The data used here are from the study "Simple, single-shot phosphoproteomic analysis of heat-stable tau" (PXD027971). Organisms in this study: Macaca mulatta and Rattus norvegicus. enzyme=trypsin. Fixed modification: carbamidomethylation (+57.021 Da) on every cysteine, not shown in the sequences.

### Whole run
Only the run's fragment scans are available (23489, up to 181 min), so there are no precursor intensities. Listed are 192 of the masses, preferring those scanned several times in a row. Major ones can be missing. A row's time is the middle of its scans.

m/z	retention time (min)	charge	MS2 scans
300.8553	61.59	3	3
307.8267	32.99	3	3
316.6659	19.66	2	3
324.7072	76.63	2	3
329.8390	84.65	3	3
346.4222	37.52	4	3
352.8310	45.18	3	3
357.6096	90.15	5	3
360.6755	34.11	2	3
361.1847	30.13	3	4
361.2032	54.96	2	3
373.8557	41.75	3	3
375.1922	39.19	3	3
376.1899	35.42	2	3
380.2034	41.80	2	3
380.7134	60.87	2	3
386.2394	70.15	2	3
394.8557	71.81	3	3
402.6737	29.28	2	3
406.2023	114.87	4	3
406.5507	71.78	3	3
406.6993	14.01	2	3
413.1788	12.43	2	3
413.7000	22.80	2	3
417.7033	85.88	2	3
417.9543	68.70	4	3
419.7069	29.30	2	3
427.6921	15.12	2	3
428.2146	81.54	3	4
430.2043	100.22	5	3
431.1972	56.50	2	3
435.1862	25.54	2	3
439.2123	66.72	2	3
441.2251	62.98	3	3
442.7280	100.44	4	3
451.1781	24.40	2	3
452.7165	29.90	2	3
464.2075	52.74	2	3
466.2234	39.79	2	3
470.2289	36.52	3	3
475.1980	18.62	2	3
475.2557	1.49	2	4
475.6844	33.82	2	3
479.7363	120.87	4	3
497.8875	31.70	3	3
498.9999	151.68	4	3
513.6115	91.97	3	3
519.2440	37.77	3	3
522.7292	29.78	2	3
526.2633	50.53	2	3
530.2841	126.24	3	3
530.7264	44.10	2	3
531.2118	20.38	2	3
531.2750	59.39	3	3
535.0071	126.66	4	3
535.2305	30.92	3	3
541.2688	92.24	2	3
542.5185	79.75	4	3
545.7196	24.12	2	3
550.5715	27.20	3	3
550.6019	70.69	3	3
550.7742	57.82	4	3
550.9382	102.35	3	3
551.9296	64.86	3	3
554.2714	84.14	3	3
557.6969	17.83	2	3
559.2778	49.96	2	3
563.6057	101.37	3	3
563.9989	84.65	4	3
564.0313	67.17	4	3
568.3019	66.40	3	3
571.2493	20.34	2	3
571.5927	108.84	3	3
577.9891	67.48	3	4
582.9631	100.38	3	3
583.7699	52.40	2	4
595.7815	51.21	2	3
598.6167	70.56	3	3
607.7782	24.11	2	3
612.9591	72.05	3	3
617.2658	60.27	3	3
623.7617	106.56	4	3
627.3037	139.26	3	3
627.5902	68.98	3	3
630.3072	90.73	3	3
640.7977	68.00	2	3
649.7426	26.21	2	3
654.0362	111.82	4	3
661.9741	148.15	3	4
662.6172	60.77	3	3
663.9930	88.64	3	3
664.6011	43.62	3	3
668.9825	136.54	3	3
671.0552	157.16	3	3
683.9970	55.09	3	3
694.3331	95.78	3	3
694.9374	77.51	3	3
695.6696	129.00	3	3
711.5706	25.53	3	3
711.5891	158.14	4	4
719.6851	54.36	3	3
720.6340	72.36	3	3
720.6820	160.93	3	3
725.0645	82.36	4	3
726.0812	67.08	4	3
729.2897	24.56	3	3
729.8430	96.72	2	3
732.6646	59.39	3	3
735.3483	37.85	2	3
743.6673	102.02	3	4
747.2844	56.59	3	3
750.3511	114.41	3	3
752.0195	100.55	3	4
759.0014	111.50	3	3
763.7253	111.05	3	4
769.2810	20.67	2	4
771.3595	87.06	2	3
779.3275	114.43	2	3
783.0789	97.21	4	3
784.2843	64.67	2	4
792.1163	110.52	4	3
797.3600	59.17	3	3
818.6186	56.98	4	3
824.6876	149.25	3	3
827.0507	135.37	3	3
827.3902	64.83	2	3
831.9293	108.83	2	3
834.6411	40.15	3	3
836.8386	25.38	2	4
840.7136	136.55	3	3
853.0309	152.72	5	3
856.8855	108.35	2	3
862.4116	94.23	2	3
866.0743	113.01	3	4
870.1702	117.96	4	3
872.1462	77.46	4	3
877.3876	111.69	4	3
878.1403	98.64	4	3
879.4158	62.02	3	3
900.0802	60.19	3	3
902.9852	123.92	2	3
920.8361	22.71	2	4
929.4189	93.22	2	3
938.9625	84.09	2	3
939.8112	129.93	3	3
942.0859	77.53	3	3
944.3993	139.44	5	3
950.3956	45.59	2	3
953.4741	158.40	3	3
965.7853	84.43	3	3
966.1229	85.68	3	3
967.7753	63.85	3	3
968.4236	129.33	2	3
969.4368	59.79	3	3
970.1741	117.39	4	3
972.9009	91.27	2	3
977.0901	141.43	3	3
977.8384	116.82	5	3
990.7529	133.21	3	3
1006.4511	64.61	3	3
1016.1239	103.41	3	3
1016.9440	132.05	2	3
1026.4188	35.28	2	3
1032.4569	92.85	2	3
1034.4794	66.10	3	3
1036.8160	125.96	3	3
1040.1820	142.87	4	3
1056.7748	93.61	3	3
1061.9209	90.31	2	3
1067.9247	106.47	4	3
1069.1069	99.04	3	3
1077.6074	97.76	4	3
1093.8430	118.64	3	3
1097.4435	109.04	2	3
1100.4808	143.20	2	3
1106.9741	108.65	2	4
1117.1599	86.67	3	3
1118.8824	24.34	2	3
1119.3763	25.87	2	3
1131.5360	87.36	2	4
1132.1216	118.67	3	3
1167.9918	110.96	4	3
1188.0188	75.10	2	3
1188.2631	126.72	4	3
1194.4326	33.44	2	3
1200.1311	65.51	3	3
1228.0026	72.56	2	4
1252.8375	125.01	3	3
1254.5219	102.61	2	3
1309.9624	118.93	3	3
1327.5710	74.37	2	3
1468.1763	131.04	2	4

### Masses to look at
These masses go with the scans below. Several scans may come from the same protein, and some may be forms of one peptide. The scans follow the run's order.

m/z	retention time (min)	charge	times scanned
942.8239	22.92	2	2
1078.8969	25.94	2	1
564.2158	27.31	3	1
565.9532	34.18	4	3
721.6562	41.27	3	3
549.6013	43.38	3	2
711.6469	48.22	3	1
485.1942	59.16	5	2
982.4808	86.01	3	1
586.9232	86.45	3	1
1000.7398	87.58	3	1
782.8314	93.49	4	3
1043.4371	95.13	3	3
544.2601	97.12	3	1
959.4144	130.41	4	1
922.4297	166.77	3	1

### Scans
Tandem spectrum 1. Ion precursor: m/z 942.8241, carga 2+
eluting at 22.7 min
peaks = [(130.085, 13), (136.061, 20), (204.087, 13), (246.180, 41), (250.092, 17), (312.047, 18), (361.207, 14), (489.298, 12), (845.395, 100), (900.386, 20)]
Call: NSQEDS(+79.97)EDS(+79.97)EDKDVK
Probability: 40%
Also possible: NS(+79.97)QEDSEDS(+79.97)EDKDVK (prob. 35%); NS(+79.97)QEDS(+79.97)EDSEDKDVK (prob. 15%)
Same sequence; the site is what is uncertain.
From: Nuclear casein kinase and cyclin dependent kinase substrate 1 (NUCKS1, A0A5F7ZFR6)
Interpreted peaks (top candidate): {"246.180": "y2", "361.207": "y3", "489.298": "y4", "900.386": "y7", "130.085": "y1-NH3"}

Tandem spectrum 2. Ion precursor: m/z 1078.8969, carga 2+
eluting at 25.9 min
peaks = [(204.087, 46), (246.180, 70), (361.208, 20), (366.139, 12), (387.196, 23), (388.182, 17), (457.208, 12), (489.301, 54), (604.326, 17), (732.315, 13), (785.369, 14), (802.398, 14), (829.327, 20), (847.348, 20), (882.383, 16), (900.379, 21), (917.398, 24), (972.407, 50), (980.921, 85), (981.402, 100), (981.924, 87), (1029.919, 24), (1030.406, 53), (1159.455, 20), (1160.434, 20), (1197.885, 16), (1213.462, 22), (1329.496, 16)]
Call: SGKNSQEDS(+79.97)EDS(+79.97)EDKDVK
Probability: 80%
Also possible: SGKNS(+79.97)QEDSEDS(+79.97)EDKDVK (prob. 5%)
Same sequence; the site is what is uncertain.
From: Nuclear casein kinase and cyclin dependent kinase substrate 1 (NUCKS1, A0A5F7ZFR6)
Interpreted peaks (top candidate): {"246.180": "y2", "361.208": "y3", "489.301": "y4", "604.326": "y5", "900.379": "y7", "387.196": "b4", "802.398": "y7-H3PO4", "1213.462": "y10-H3PO4", "457.208": "b5-NH3", "829.327": "b8-NH3", "1159.455": "b11-H3PO4", "1029.919": "precursor-H3PO4 2+"}

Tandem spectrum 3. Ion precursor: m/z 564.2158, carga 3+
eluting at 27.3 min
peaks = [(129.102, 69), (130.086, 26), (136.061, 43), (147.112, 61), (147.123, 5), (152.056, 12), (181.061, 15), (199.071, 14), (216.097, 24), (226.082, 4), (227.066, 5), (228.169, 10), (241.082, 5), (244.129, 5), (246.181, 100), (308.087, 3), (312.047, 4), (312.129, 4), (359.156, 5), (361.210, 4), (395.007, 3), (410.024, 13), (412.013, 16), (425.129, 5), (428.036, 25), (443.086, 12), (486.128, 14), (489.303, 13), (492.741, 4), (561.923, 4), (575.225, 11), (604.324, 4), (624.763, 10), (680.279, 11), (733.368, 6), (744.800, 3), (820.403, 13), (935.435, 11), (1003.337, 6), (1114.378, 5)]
Call: SQEDS(+79.97)EDSEDKDVK
Probability: 99%
From: Nuclear casein kinase and cyclin dependent kinase substrate 1 (NUCKS1, A0A5F7ZFR6)
Interpreted peaks: {"147.112": "y1", "246.181": "y2", "361.210": "y3", "489.303": "y4", "604.324": "y5", "733.368": "y6", "820.403": "y7", "935.435": "y8", "216.097": "b2", "129.102": "y1-H2O", "130.086": "y1-NH3", "228.169": "y2-H2O", "624.763": "y11-H3PO4 2+", "199.071": "b2-NH3", "244.129": "int. DK", "359.156": "int. DKD"}

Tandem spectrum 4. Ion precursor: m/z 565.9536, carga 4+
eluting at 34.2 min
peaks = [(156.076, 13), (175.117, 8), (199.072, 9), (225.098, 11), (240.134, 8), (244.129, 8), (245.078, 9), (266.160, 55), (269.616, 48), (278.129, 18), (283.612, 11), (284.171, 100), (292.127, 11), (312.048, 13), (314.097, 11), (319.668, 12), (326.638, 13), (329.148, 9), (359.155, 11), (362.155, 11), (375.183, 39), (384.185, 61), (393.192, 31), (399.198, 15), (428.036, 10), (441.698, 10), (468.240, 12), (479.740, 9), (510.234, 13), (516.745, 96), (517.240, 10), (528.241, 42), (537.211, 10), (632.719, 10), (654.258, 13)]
Call: KDDSHS(+79.97)AEDS(+79.97)EDEKEDHK
Probability: 60%
Also possible: KDDS(+79.97)HSAEDS(+79.97)EDEKEDHK (prob. 35%)
Same sequence; the site is what is uncertain.
From: Nuclear casein kinase and cyclin dependent kinase substrate 1 (NUCKS1, A0A5F7ZFR6)
Interpreted peaks (top candidate): {"284.171": "y2", "399.198": "y3", "528.241": "y4", "393.192": "y6 2+", "244.129": "b2", "359.155": "b3", "292.127": "b5 2+", "266.160": "y2-H2O", "510.234": "y4-H2O", "319.668": "y5-H2O 2+", "384.185": "y6-H2O 2+", "441.698": "y7-H2O 2+", "283.612": "b5-NH3 2+", "326.638": "b6-H3PO4 2+", "362.155": "b7-H3PO4 2+", "225.098": "int. SH", "245.078": "int. ED"}

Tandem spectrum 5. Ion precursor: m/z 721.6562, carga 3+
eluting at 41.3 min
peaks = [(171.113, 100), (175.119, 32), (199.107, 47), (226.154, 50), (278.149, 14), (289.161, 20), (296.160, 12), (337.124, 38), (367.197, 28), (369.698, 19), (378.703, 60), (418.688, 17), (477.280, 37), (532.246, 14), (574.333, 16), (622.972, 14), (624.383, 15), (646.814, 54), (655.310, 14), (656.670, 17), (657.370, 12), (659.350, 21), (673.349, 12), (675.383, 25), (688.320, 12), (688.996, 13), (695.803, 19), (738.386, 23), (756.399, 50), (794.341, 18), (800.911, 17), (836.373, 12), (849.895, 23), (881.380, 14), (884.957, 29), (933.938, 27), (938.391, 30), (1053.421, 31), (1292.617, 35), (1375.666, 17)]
Call: TPPAPKT(+79.97)PPSS(+79.97)GEPPKSGDR
Probability: 45%
Also possible: TPPAPKT(+79.97)PPS(+79.97)SGEPPKSGDR (prob. 40%)
Same sequence; the site is what is uncertain.
From: Isoform Tau-C of Microtubule-associated protein tau (MAPT, P57786-3) (or a close relative)
Interpreted peaks (top candidate): {"175.119": "y1", "659.350": "y6", "756.399": "y7", "378.703": "y7 2+", "695.803": "y13 2+", "199.107": "b2", "296.160": "b3", "367.197": "b4", "738.386": "y7-H2O", "369.698": "y7-H2O 2+", "1292.617": "y13-H3PO4", "646.814": "y13-H3PO4 2+", "849.895": "y16-H3PO4 2+", "933.938": "y18-H3PO4 2+", "278.149": "b3-H2O", "574.333": "b6-H2O", "675.383": "b7-H3PO4", "171.113": "a2", "688.996": "precursor-H3PO4 3+", "226.154": "int. PK"}

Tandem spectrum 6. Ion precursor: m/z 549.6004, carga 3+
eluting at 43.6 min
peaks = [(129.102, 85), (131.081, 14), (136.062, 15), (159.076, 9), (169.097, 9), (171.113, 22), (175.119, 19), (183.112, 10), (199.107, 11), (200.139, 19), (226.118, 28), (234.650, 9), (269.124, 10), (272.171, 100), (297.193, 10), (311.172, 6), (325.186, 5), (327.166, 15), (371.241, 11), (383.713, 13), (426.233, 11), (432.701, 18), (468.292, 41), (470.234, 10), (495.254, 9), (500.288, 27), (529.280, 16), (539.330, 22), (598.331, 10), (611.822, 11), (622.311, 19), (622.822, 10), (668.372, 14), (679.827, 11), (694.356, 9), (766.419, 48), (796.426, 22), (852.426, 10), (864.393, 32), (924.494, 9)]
Call: TPQVGAASAPAKES(+79.97)PR
Probability: 99%
From: Treacle ribosome biogenesis factor 1 (TCOF1, A0A5F8AIZ1)
Interpreted peaks: {"175.119": "y1", "272.171": "y2", "864.393": "y7", "432.701": "y7 2+", "199.107": "b2", "327.166": "b3", "426.233": "b4", "470.234": "y4-H3PO4", "598.331": "y5-H3PO4", "766.419": "y7-H3PO4", "383.713": "y7-H3PO4 2+", "924.494": "y9-H3PO4", "694.356": "b8-H2O", "171.113": "a2", "131.081": "int. AS-CO", "159.076": "int. AS", "169.097": "int. AP", "200.139": "int. AK", "226.118": "int. PQ", "297.193": "int. PAK", "325.186": "int. PQV"}

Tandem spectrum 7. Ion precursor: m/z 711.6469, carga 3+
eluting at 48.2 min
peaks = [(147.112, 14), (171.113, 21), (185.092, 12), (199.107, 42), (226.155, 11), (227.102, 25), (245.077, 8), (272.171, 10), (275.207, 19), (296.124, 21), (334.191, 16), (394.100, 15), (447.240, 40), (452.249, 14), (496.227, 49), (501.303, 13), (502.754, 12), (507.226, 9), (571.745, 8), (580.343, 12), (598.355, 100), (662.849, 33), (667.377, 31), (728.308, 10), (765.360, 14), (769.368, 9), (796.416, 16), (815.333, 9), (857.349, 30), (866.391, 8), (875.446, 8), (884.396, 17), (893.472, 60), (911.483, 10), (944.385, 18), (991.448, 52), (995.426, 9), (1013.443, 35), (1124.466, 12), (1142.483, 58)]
Call: TPSPKEEDEEPES(+79.97)PPEKK
Probability: 99%
From: Nuclear casein kinase and cyclin dependent kinase substrate 1 (NUCKS1, A0A5F7ZFR6)
Interpreted peaks: {"147.112": "y1", "275.207": "y2", "501.303": "y4", "598.355": "y5", "765.360": "y6", "991.448": "y8", "496.227": "y8 2+", "199.107": "b2", "769.368": "b7", "884.396": "b8", "1013.443": "b9", "507.226": "b9 2+", "1142.483": "b10", "571.745": "b10 2+", "580.343": "y5-H2O", "667.377": "y6-H3PO4", "334.191": "y6-H3PO4 2+", "796.416": "y7-H3PO4", "893.472": "y8-H3PO4", "447.240": "y8-H3PO4 2+", "866.391": "b8-H2O", "995.426": "b9-H2O", "1124.466": "b10-H2O", "171.113": "a2", "185.092": "int. PS", "226.155": "int. PK", "227.102": "int. EP", "245.077": "int. ED", "394.100": "int. PES(+79.97)", "452.249": "int. PPEK", "728.308": "int. PKEEDE"}

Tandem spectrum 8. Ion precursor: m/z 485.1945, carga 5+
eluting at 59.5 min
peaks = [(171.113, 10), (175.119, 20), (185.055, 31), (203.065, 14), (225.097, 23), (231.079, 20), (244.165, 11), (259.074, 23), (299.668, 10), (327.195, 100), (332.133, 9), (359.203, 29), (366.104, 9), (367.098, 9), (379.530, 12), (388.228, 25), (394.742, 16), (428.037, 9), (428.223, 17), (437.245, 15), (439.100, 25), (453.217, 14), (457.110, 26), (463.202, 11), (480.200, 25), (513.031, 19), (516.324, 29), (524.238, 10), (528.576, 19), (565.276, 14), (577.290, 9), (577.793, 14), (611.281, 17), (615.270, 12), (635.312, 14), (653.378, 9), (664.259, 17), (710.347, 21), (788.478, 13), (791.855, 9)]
Call: DDSHSAEDS(+79.97)EDEKEDHKNVR
Probability: 75%
Also possible: DDSHS(+79.97)AEDSEDEKEDHKNVR (prob. 10%); DDS(+79.97)HSAEDSEDEKEDHKNVR (prob. 5%)
Same sequence; the site is what is uncertain.
From: Nuclear casein kinase and cyclin dependent kinase substrate 1 (NUCKS1, A0A5F7ZFR6)
Interpreted peaks (top candidate): {"175.119": "y1", "388.228": "y3", "516.324": "y4", "653.378": "y5", "327.195": "y5 2+", "577.793": "y9 2+", "635.312": "y10 2+", "791.855": "y13-H3PO4 2+", "203.065": "a2"}

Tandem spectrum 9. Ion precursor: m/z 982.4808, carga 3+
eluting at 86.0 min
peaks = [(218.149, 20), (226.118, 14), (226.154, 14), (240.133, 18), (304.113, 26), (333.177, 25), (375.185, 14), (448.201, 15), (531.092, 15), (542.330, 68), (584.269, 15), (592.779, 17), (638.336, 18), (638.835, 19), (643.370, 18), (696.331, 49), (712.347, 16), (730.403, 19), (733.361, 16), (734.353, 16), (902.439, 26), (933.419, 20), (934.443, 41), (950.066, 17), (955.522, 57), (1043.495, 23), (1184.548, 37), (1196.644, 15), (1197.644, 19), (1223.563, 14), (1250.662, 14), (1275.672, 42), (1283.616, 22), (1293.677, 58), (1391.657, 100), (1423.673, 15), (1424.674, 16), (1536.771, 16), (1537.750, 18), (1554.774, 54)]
Call: KQEGPATQADSAVGTLPATS(+79.97)PQSTPVQAK
Probability: 80%
Also possible: KQEGPATQADSAVGTLPAT(+79.97)SPQSTPVQAK (prob. 5%)
Same sequence; the site is what is uncertain.
From: a variant or close relative of Treacle ribosome biogenesis factor 1 (TCOF1, A0A5F8AIZ1)
Interpreted peaks (top candidate): {"218.149": "y2", "542.330": "y5", "643.370": "y6", "730.403": "y7", "955.522": "y9", "1223.563": "y11", "1391.657": "y13", "696.331": "y13 2+", "1184.548": "b12", "592.779": "b12 2+", "1283.616": "b13", "1554.774": "b16", "1293.677": "y13-H3PO4", "240.133": "b2-NH3", "584.269": "b12-NH3 2+", "1423.673": "b15-H2O", "1424.674": "b15-NH3", "712.347": "b15-H2O 2+", "1536.771": "b16-H2O", "1537.750": "b16-NH3", "226.118": "int. PQ"}

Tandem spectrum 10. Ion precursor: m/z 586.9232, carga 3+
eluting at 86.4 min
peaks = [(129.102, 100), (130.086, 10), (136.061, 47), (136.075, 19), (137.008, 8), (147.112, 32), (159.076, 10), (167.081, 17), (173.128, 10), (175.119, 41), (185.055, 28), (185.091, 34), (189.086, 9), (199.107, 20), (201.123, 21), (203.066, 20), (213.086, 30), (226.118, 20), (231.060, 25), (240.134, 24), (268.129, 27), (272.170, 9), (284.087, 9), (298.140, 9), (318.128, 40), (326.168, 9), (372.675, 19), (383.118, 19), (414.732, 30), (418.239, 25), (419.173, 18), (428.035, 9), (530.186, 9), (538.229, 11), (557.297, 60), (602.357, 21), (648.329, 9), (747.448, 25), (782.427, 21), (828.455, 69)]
Call: DDTS(+79.97)FPSTPEAIKDR
Probability: 65%
Also possible: DDT(+79.97)SFPSTPEAIKDR (prob. 25%)
Same sequence; the site is what is uncertain.
From: Reticulon (RTN4, F6UZQ6)
Interpreted peaks (top candidate): {"175.119": "y1", "418.239": "y3", "602.357": "y5", "828.455": "y7", "414.732": "y7 2+", "557.297": "y10 2+", "231.060": "b2", "203.066": "a2", "298.140": "int. PEA"}

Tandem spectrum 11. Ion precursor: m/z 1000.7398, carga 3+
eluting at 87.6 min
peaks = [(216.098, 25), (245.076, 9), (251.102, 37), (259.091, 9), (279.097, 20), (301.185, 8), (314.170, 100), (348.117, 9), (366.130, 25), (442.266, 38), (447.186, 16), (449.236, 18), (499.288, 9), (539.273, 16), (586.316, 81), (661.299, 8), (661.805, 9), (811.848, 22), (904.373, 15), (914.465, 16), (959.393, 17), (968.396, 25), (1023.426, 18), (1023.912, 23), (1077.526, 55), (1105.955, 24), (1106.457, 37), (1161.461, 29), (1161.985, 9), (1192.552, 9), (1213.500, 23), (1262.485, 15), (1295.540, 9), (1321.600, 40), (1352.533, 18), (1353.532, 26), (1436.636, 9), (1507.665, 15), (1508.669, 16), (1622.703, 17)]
Call: VVDYSQFQES(+79.97)DDADEDYGRDSGPPTK
Probability: 99%
From: Nuclear casein kinase and cyclin dependent kinase substrate 1 (NUCKS1, A0A5F7ZFR6)
Interpreted peaks: {"442.266": "y4", "499.288": "y5", "586.316": "y6", "914.465": "y9", "1077.526": "y10", "539.273": "y10 2+", "1192.552": "y11", "1321.600": "y12", "661.299": "y12 2+", "1436.636": "y13", "1507.665": "y14", "1622.703": "y15", "811.848": "y15 2+", "1262.485": "y22 2+", "314.170": "b3", "968.396": "y18-H3PO4 2+", "1105.955": "y20-H3PO4 2+", "1213.500": "y22-H3PO4 2+", "1352.533": "y24-H3PO4 2+", "216.098": "int. SQ", "245.076": "int. DE", "251.102": "int. YS", "279.097": "int. DY", "348.117": "int. DYS-H2O", "366.130": "int. DYS", "661.805": "y12 2+ 13C", "1106.457": "y20-H3PO4 2+ 13C", "1508.669": "y14 13C"}

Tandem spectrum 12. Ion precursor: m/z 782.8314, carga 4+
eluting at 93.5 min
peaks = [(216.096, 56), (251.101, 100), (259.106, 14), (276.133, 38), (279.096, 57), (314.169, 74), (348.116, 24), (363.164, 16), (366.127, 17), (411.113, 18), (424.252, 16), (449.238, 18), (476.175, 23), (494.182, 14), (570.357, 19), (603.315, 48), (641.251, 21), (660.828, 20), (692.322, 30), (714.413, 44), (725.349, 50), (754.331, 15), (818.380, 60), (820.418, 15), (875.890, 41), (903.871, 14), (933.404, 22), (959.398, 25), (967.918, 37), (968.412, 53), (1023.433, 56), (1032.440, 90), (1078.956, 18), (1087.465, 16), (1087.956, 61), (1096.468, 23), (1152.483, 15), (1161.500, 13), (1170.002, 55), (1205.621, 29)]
Compared with scan 11, the neutral mass is about 128.10 Da heavier. Recurring here: scan 11's b3. Shifted by that mass, divided by the ion's charge: scan 11's y4 to 570.357 (y5 here), y6 to 714.413 (y7 here), y10 to 1205.621 (y11 here), y10 2+ to 603.315 (y11 2+ here), y12 2+ to 725.349 (y13 2+ here).
Call: VVDYSQFQES(+79.97)DDADEDYGRDSGPPTKK
Probability: 99%
From: Nuclear casein kinase and cyclin dependent kinase substrate 1 (NUCKS1, A0A5F7ZFR6)
Interpreted peaks: {"570.357": "y5", "714.413": "y7", "1205.621": "y11", "603.315": "y11 2+", "660.828": "y12 2+", "725.349": "y13 2+", "818.380": "y15 2+", "875.890": "y16 2+", "933.404": "y17 2+", "314.169": "b3", "692.322": "b6", "967.918": "y18-H3PO4 2+", "1032.440": "y19-H3PO4 2+", "1096.468": "y20-H3PO4 2+", "1170.002": "y21-H3PO4 2+", "216.096": "int. SQ", "251.101": "int. YS", "276.133": "int. QF", "279.096": "int. DY", "348.116": "int. DYS-H2O", "363.164": "int. SQF", "366.127": "int. DYS", "424.252": "int. PPTK", "494.182": "int. DYSQ", "968.412": "y18-H3PO4 2+ 13C"}

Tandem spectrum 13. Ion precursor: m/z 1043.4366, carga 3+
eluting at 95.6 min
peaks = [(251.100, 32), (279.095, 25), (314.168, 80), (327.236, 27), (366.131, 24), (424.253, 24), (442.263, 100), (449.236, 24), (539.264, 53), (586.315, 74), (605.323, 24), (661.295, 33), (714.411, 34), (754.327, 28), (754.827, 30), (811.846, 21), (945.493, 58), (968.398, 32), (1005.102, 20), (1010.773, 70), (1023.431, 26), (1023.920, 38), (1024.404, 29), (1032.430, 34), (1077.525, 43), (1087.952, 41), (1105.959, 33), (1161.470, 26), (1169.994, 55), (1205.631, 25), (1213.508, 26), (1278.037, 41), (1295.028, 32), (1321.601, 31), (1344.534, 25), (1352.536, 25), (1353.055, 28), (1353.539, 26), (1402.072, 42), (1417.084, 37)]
Relative to scan 11, this peptide measures about 128.09 Da heavier. Recurring here: scan 11's y6, y10, y10 2+, y12, y12 2+ and y15 2+. Moved by the same mass: that scan's b3 to 442.263 (b4 here).
Call: KVVDYSQFQES(+79.97)DDADEDYGRDSGPPTK
Probability: 85%
Also possible: KVVDYS(+79.97)QFQESDDADEDYGRDSGPPTK (prob. 10%)
Same sequence; the site is what is uncertain.
From: Nuclear casein kinase and cyclin dependent kinase substrate 1 (NUCKS1, A0A5F7ZFR6)
Interpreted peaks (top candidate): {"586.315": "y6", "1077.525": "y10", "539.264": "y10 2+", "1321.601": "y12", "661.295": "y12 2+", "754.327": "y14 2+", "811.846": "y15 2+", "327.236": "b3", "442.263": "b4", "605.323": "b5", "968.398": "y18-H3PO4 2+", "1032.430": "y19-H3PO4 2+", "1105.959": "y20-H3PO4 2+", "1169.994": "y21-H3PO4 2+", "1213.508": "y22-H3PO4 2+", "1352.536": "y24-H3PO4 2+", "1402.072": "y25-H3PO4 2+", "424.253": "b4-H2O", "1295.028": "b23-H3PO4 2+", "1010.773": "precursor-H3PO4 3+", "251.100": "int. YS", "279.095": "int. DY", "314.168": "int. VVD", "754.827": "y14 2+ 13C"}

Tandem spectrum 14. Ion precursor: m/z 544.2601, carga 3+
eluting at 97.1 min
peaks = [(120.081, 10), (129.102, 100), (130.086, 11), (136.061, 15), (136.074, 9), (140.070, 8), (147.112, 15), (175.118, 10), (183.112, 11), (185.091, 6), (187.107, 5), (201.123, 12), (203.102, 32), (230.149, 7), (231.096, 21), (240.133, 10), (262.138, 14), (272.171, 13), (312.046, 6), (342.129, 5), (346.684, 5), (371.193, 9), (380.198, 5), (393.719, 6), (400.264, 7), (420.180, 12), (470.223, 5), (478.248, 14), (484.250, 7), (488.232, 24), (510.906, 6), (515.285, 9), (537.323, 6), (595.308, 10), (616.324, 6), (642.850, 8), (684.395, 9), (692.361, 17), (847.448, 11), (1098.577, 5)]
Call: TEVSSS(+79.97)IYFHKPR
Probability: 75%
Also possible: TEVS(+79.97)SSIYFHKPR (prob. 15%); TEVSS(+79.97)SIYFHKPR (prob. 10%)
Same sequence; the site is what is uncertain.
From: G-protein coupled receptors family 1 profile domain-containing protein (EGK_01804, A0A8J8YNU6)
Interpreted peaks (top candidate): {"175.118": "y1", "272.171": "y2", "400.264": "y3", "537.323": "y4", "684.395": "y5", "847.448": "y6", "231.096": "b2", "515.285": "y8-H3PO4 2+", "203.102": "a2", "120.081": "imm. F", "136.074": "imm. Y"}

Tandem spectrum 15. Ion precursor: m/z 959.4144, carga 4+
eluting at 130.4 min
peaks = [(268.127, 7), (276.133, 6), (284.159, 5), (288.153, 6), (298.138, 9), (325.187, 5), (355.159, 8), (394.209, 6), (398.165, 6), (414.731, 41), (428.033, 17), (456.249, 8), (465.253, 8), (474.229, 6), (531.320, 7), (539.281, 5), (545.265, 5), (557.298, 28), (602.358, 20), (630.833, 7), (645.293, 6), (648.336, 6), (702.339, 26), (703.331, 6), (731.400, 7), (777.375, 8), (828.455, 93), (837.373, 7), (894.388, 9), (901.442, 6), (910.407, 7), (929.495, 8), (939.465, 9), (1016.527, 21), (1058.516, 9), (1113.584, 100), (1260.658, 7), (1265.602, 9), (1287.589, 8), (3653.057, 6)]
Call: GFADS(+79.97)LEQTNHEKDSESSNDDTSFPSTPEAIKDR
Probability: 20%
Also possible: GFADSLEQTNHEKDSESS(+79.97)NDDTSFPSTPEAIKDR (prob. 15%); GFADSLEQTNHEKDS(+79.97)ESSNDDTSFPSTPEAIKDR (prob. 15%); GFADSLEQTNHEKDSES(+79.97)SNDDTSFPSTPEAIKDR (prob. 15%)
Same sequence; the site is what is uncertain.
From: Reticulon (RTN4, F6UZQ6), if the peptide is right
Interpreted peaks (top candidate): {"531.320": "y4", "602.358": "y5", "731.400": "y6", "828.455": "y7", "414.731": "y7 2+", "929.495": "y8", "465.253": "y8 2+", "1016.527": "y9", "1113.584": "y10", "557.298": "y10 2+", "1260.658": "y11", "630.833": "y11 2+", "276.133": "b3", "456.249": "y8-H2O 2+", "298.138": "int. PEA"}

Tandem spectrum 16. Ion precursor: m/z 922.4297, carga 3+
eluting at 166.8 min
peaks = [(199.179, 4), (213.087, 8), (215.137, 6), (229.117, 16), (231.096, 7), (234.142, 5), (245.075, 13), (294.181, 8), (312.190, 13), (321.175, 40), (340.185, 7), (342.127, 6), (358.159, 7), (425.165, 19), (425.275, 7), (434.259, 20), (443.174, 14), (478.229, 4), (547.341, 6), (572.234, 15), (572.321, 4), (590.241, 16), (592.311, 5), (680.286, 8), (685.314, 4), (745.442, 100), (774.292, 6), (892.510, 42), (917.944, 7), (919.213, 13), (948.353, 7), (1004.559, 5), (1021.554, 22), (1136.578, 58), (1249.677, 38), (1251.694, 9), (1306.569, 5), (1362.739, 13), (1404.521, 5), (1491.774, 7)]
Call: ETETFSDSS(+79.97)PIEIIDEFPTLISSK
Probability: 70%
Also possible: ETETFSDS(+79.97)SPIEIIDEFPTLISSK (prob. 20%)
Same sequence; the site is what is uncertain.
From: Reticulon (RTN4, F6UZQ6)
Interpreted peaks (top candidate): {"234.142": "y2", "321.175": "y3", "434.259": "y4", "547.341": "y5", "745.442": "y7", "892.510": "y8", "1021.554": "y9", "1136.578": "y10", "1249.677": "y11", "1362.739": "y12", "1491.774": "y13", "231.096": "b2", "213.087": "b2-H2O", "342.127": "b3-H2O", "443.174": "b4-H2O", "590.241": "b5-H2O", "215.137": "int. TL", "229.117": "int. ID", "245.075": "int. DE", "294.181": "int. PTL-H2O", "312.190": "int. PTL", "340.185": "int. PIE", "358.159": "int. IDE", "425.275": "int. PTLI"}

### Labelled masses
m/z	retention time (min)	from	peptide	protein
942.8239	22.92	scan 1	NSQEDS(+79.97)EDS(+79.97)EDKDVK (site uncertain)	NUCKS1
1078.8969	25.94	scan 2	SGKNSQEDS(+79.97)EDS(+79.97)EDKDVK (site uncertain)	NUCKS1
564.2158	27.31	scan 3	SQEDS(+79.97)EDSEDKDVK	NUCKS1
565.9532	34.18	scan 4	KDDSHS(+79.97)AEDS(+79.97)EDEKEDHK (site uncertain)	NUCKS1
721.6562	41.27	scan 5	TPPAPKT(+79.97)PPSS(+79.97)GEPPKSGDR (site uncertain)	MAPT (or a close relative)
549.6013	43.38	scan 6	TPQVGAASAPAKES(+79.97)PR	TCOF1
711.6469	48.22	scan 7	TPSPKEEDEEPES(+79.97)PPEKK	NUCKS1
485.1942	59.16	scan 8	DDSHSAEDS(+79.97)EDEKEDHKNVR (site uncertain)	NUCKS1
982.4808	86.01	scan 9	KQEGPATQADSAVGTLPATS(+79.97)PQSTPVQAK (site uncertain)	a variant or close relative of TCOF1
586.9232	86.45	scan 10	DDTS(+79.97)FPSTPEAIKDR (site uncertain)	RTN4
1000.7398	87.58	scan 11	VVDYSQFQES(+79.97)DDADEDYGRDSGPPTK	NUCKS1
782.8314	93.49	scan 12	VVDYSQFQES(+79.97)DDADEDYGRDSGPPTKK	NUCKS1
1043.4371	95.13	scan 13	KVVDYSQFQES(+79.97)DDADEDYGRDSGPPTK (site uncertain)	NUCKS1
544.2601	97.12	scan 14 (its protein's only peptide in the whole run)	TEVSSS(+79.97)IYFHKPR (site uncertain)	G-protein coupled receptors family 1 profile domain-containing protein (A0A8J8YNU6) (rests on one peptide)
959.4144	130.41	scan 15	GFADS(+79.97)LEQTNHEKDSESSNDDTSFPSTPEAIKDR (only a guess)	RTN4, if the peptide is right
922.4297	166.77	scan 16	ETETFSDSS(+79.97)PIEIIDEFPTLISSK (site uncertain)	RTN4

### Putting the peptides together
- Scans 1, 2, 3, 4, 7, 8, 11, 12 and 13: 9 peptides of Nuclear casein kinase and cyclin dependent kinase substrate 1 (NUCKS1, A0A5F7ZFR6). These scans cover residues 14-41, 55-72, 75-95 and 207-224 of its 248 residues.
- Scans 6 and 9: 2 peptides of Treacle ribosome biogenesis factor 1 (TCOF1, A0A5F8AIZ1) or of its close relatives.
- Scans 10 and 16: 2 peptides of Reticulon (RTN4, F6UZQ6). These scans cover residues 444-458 and 856-879 of its 1193 residues. Scan 15 may belong here too.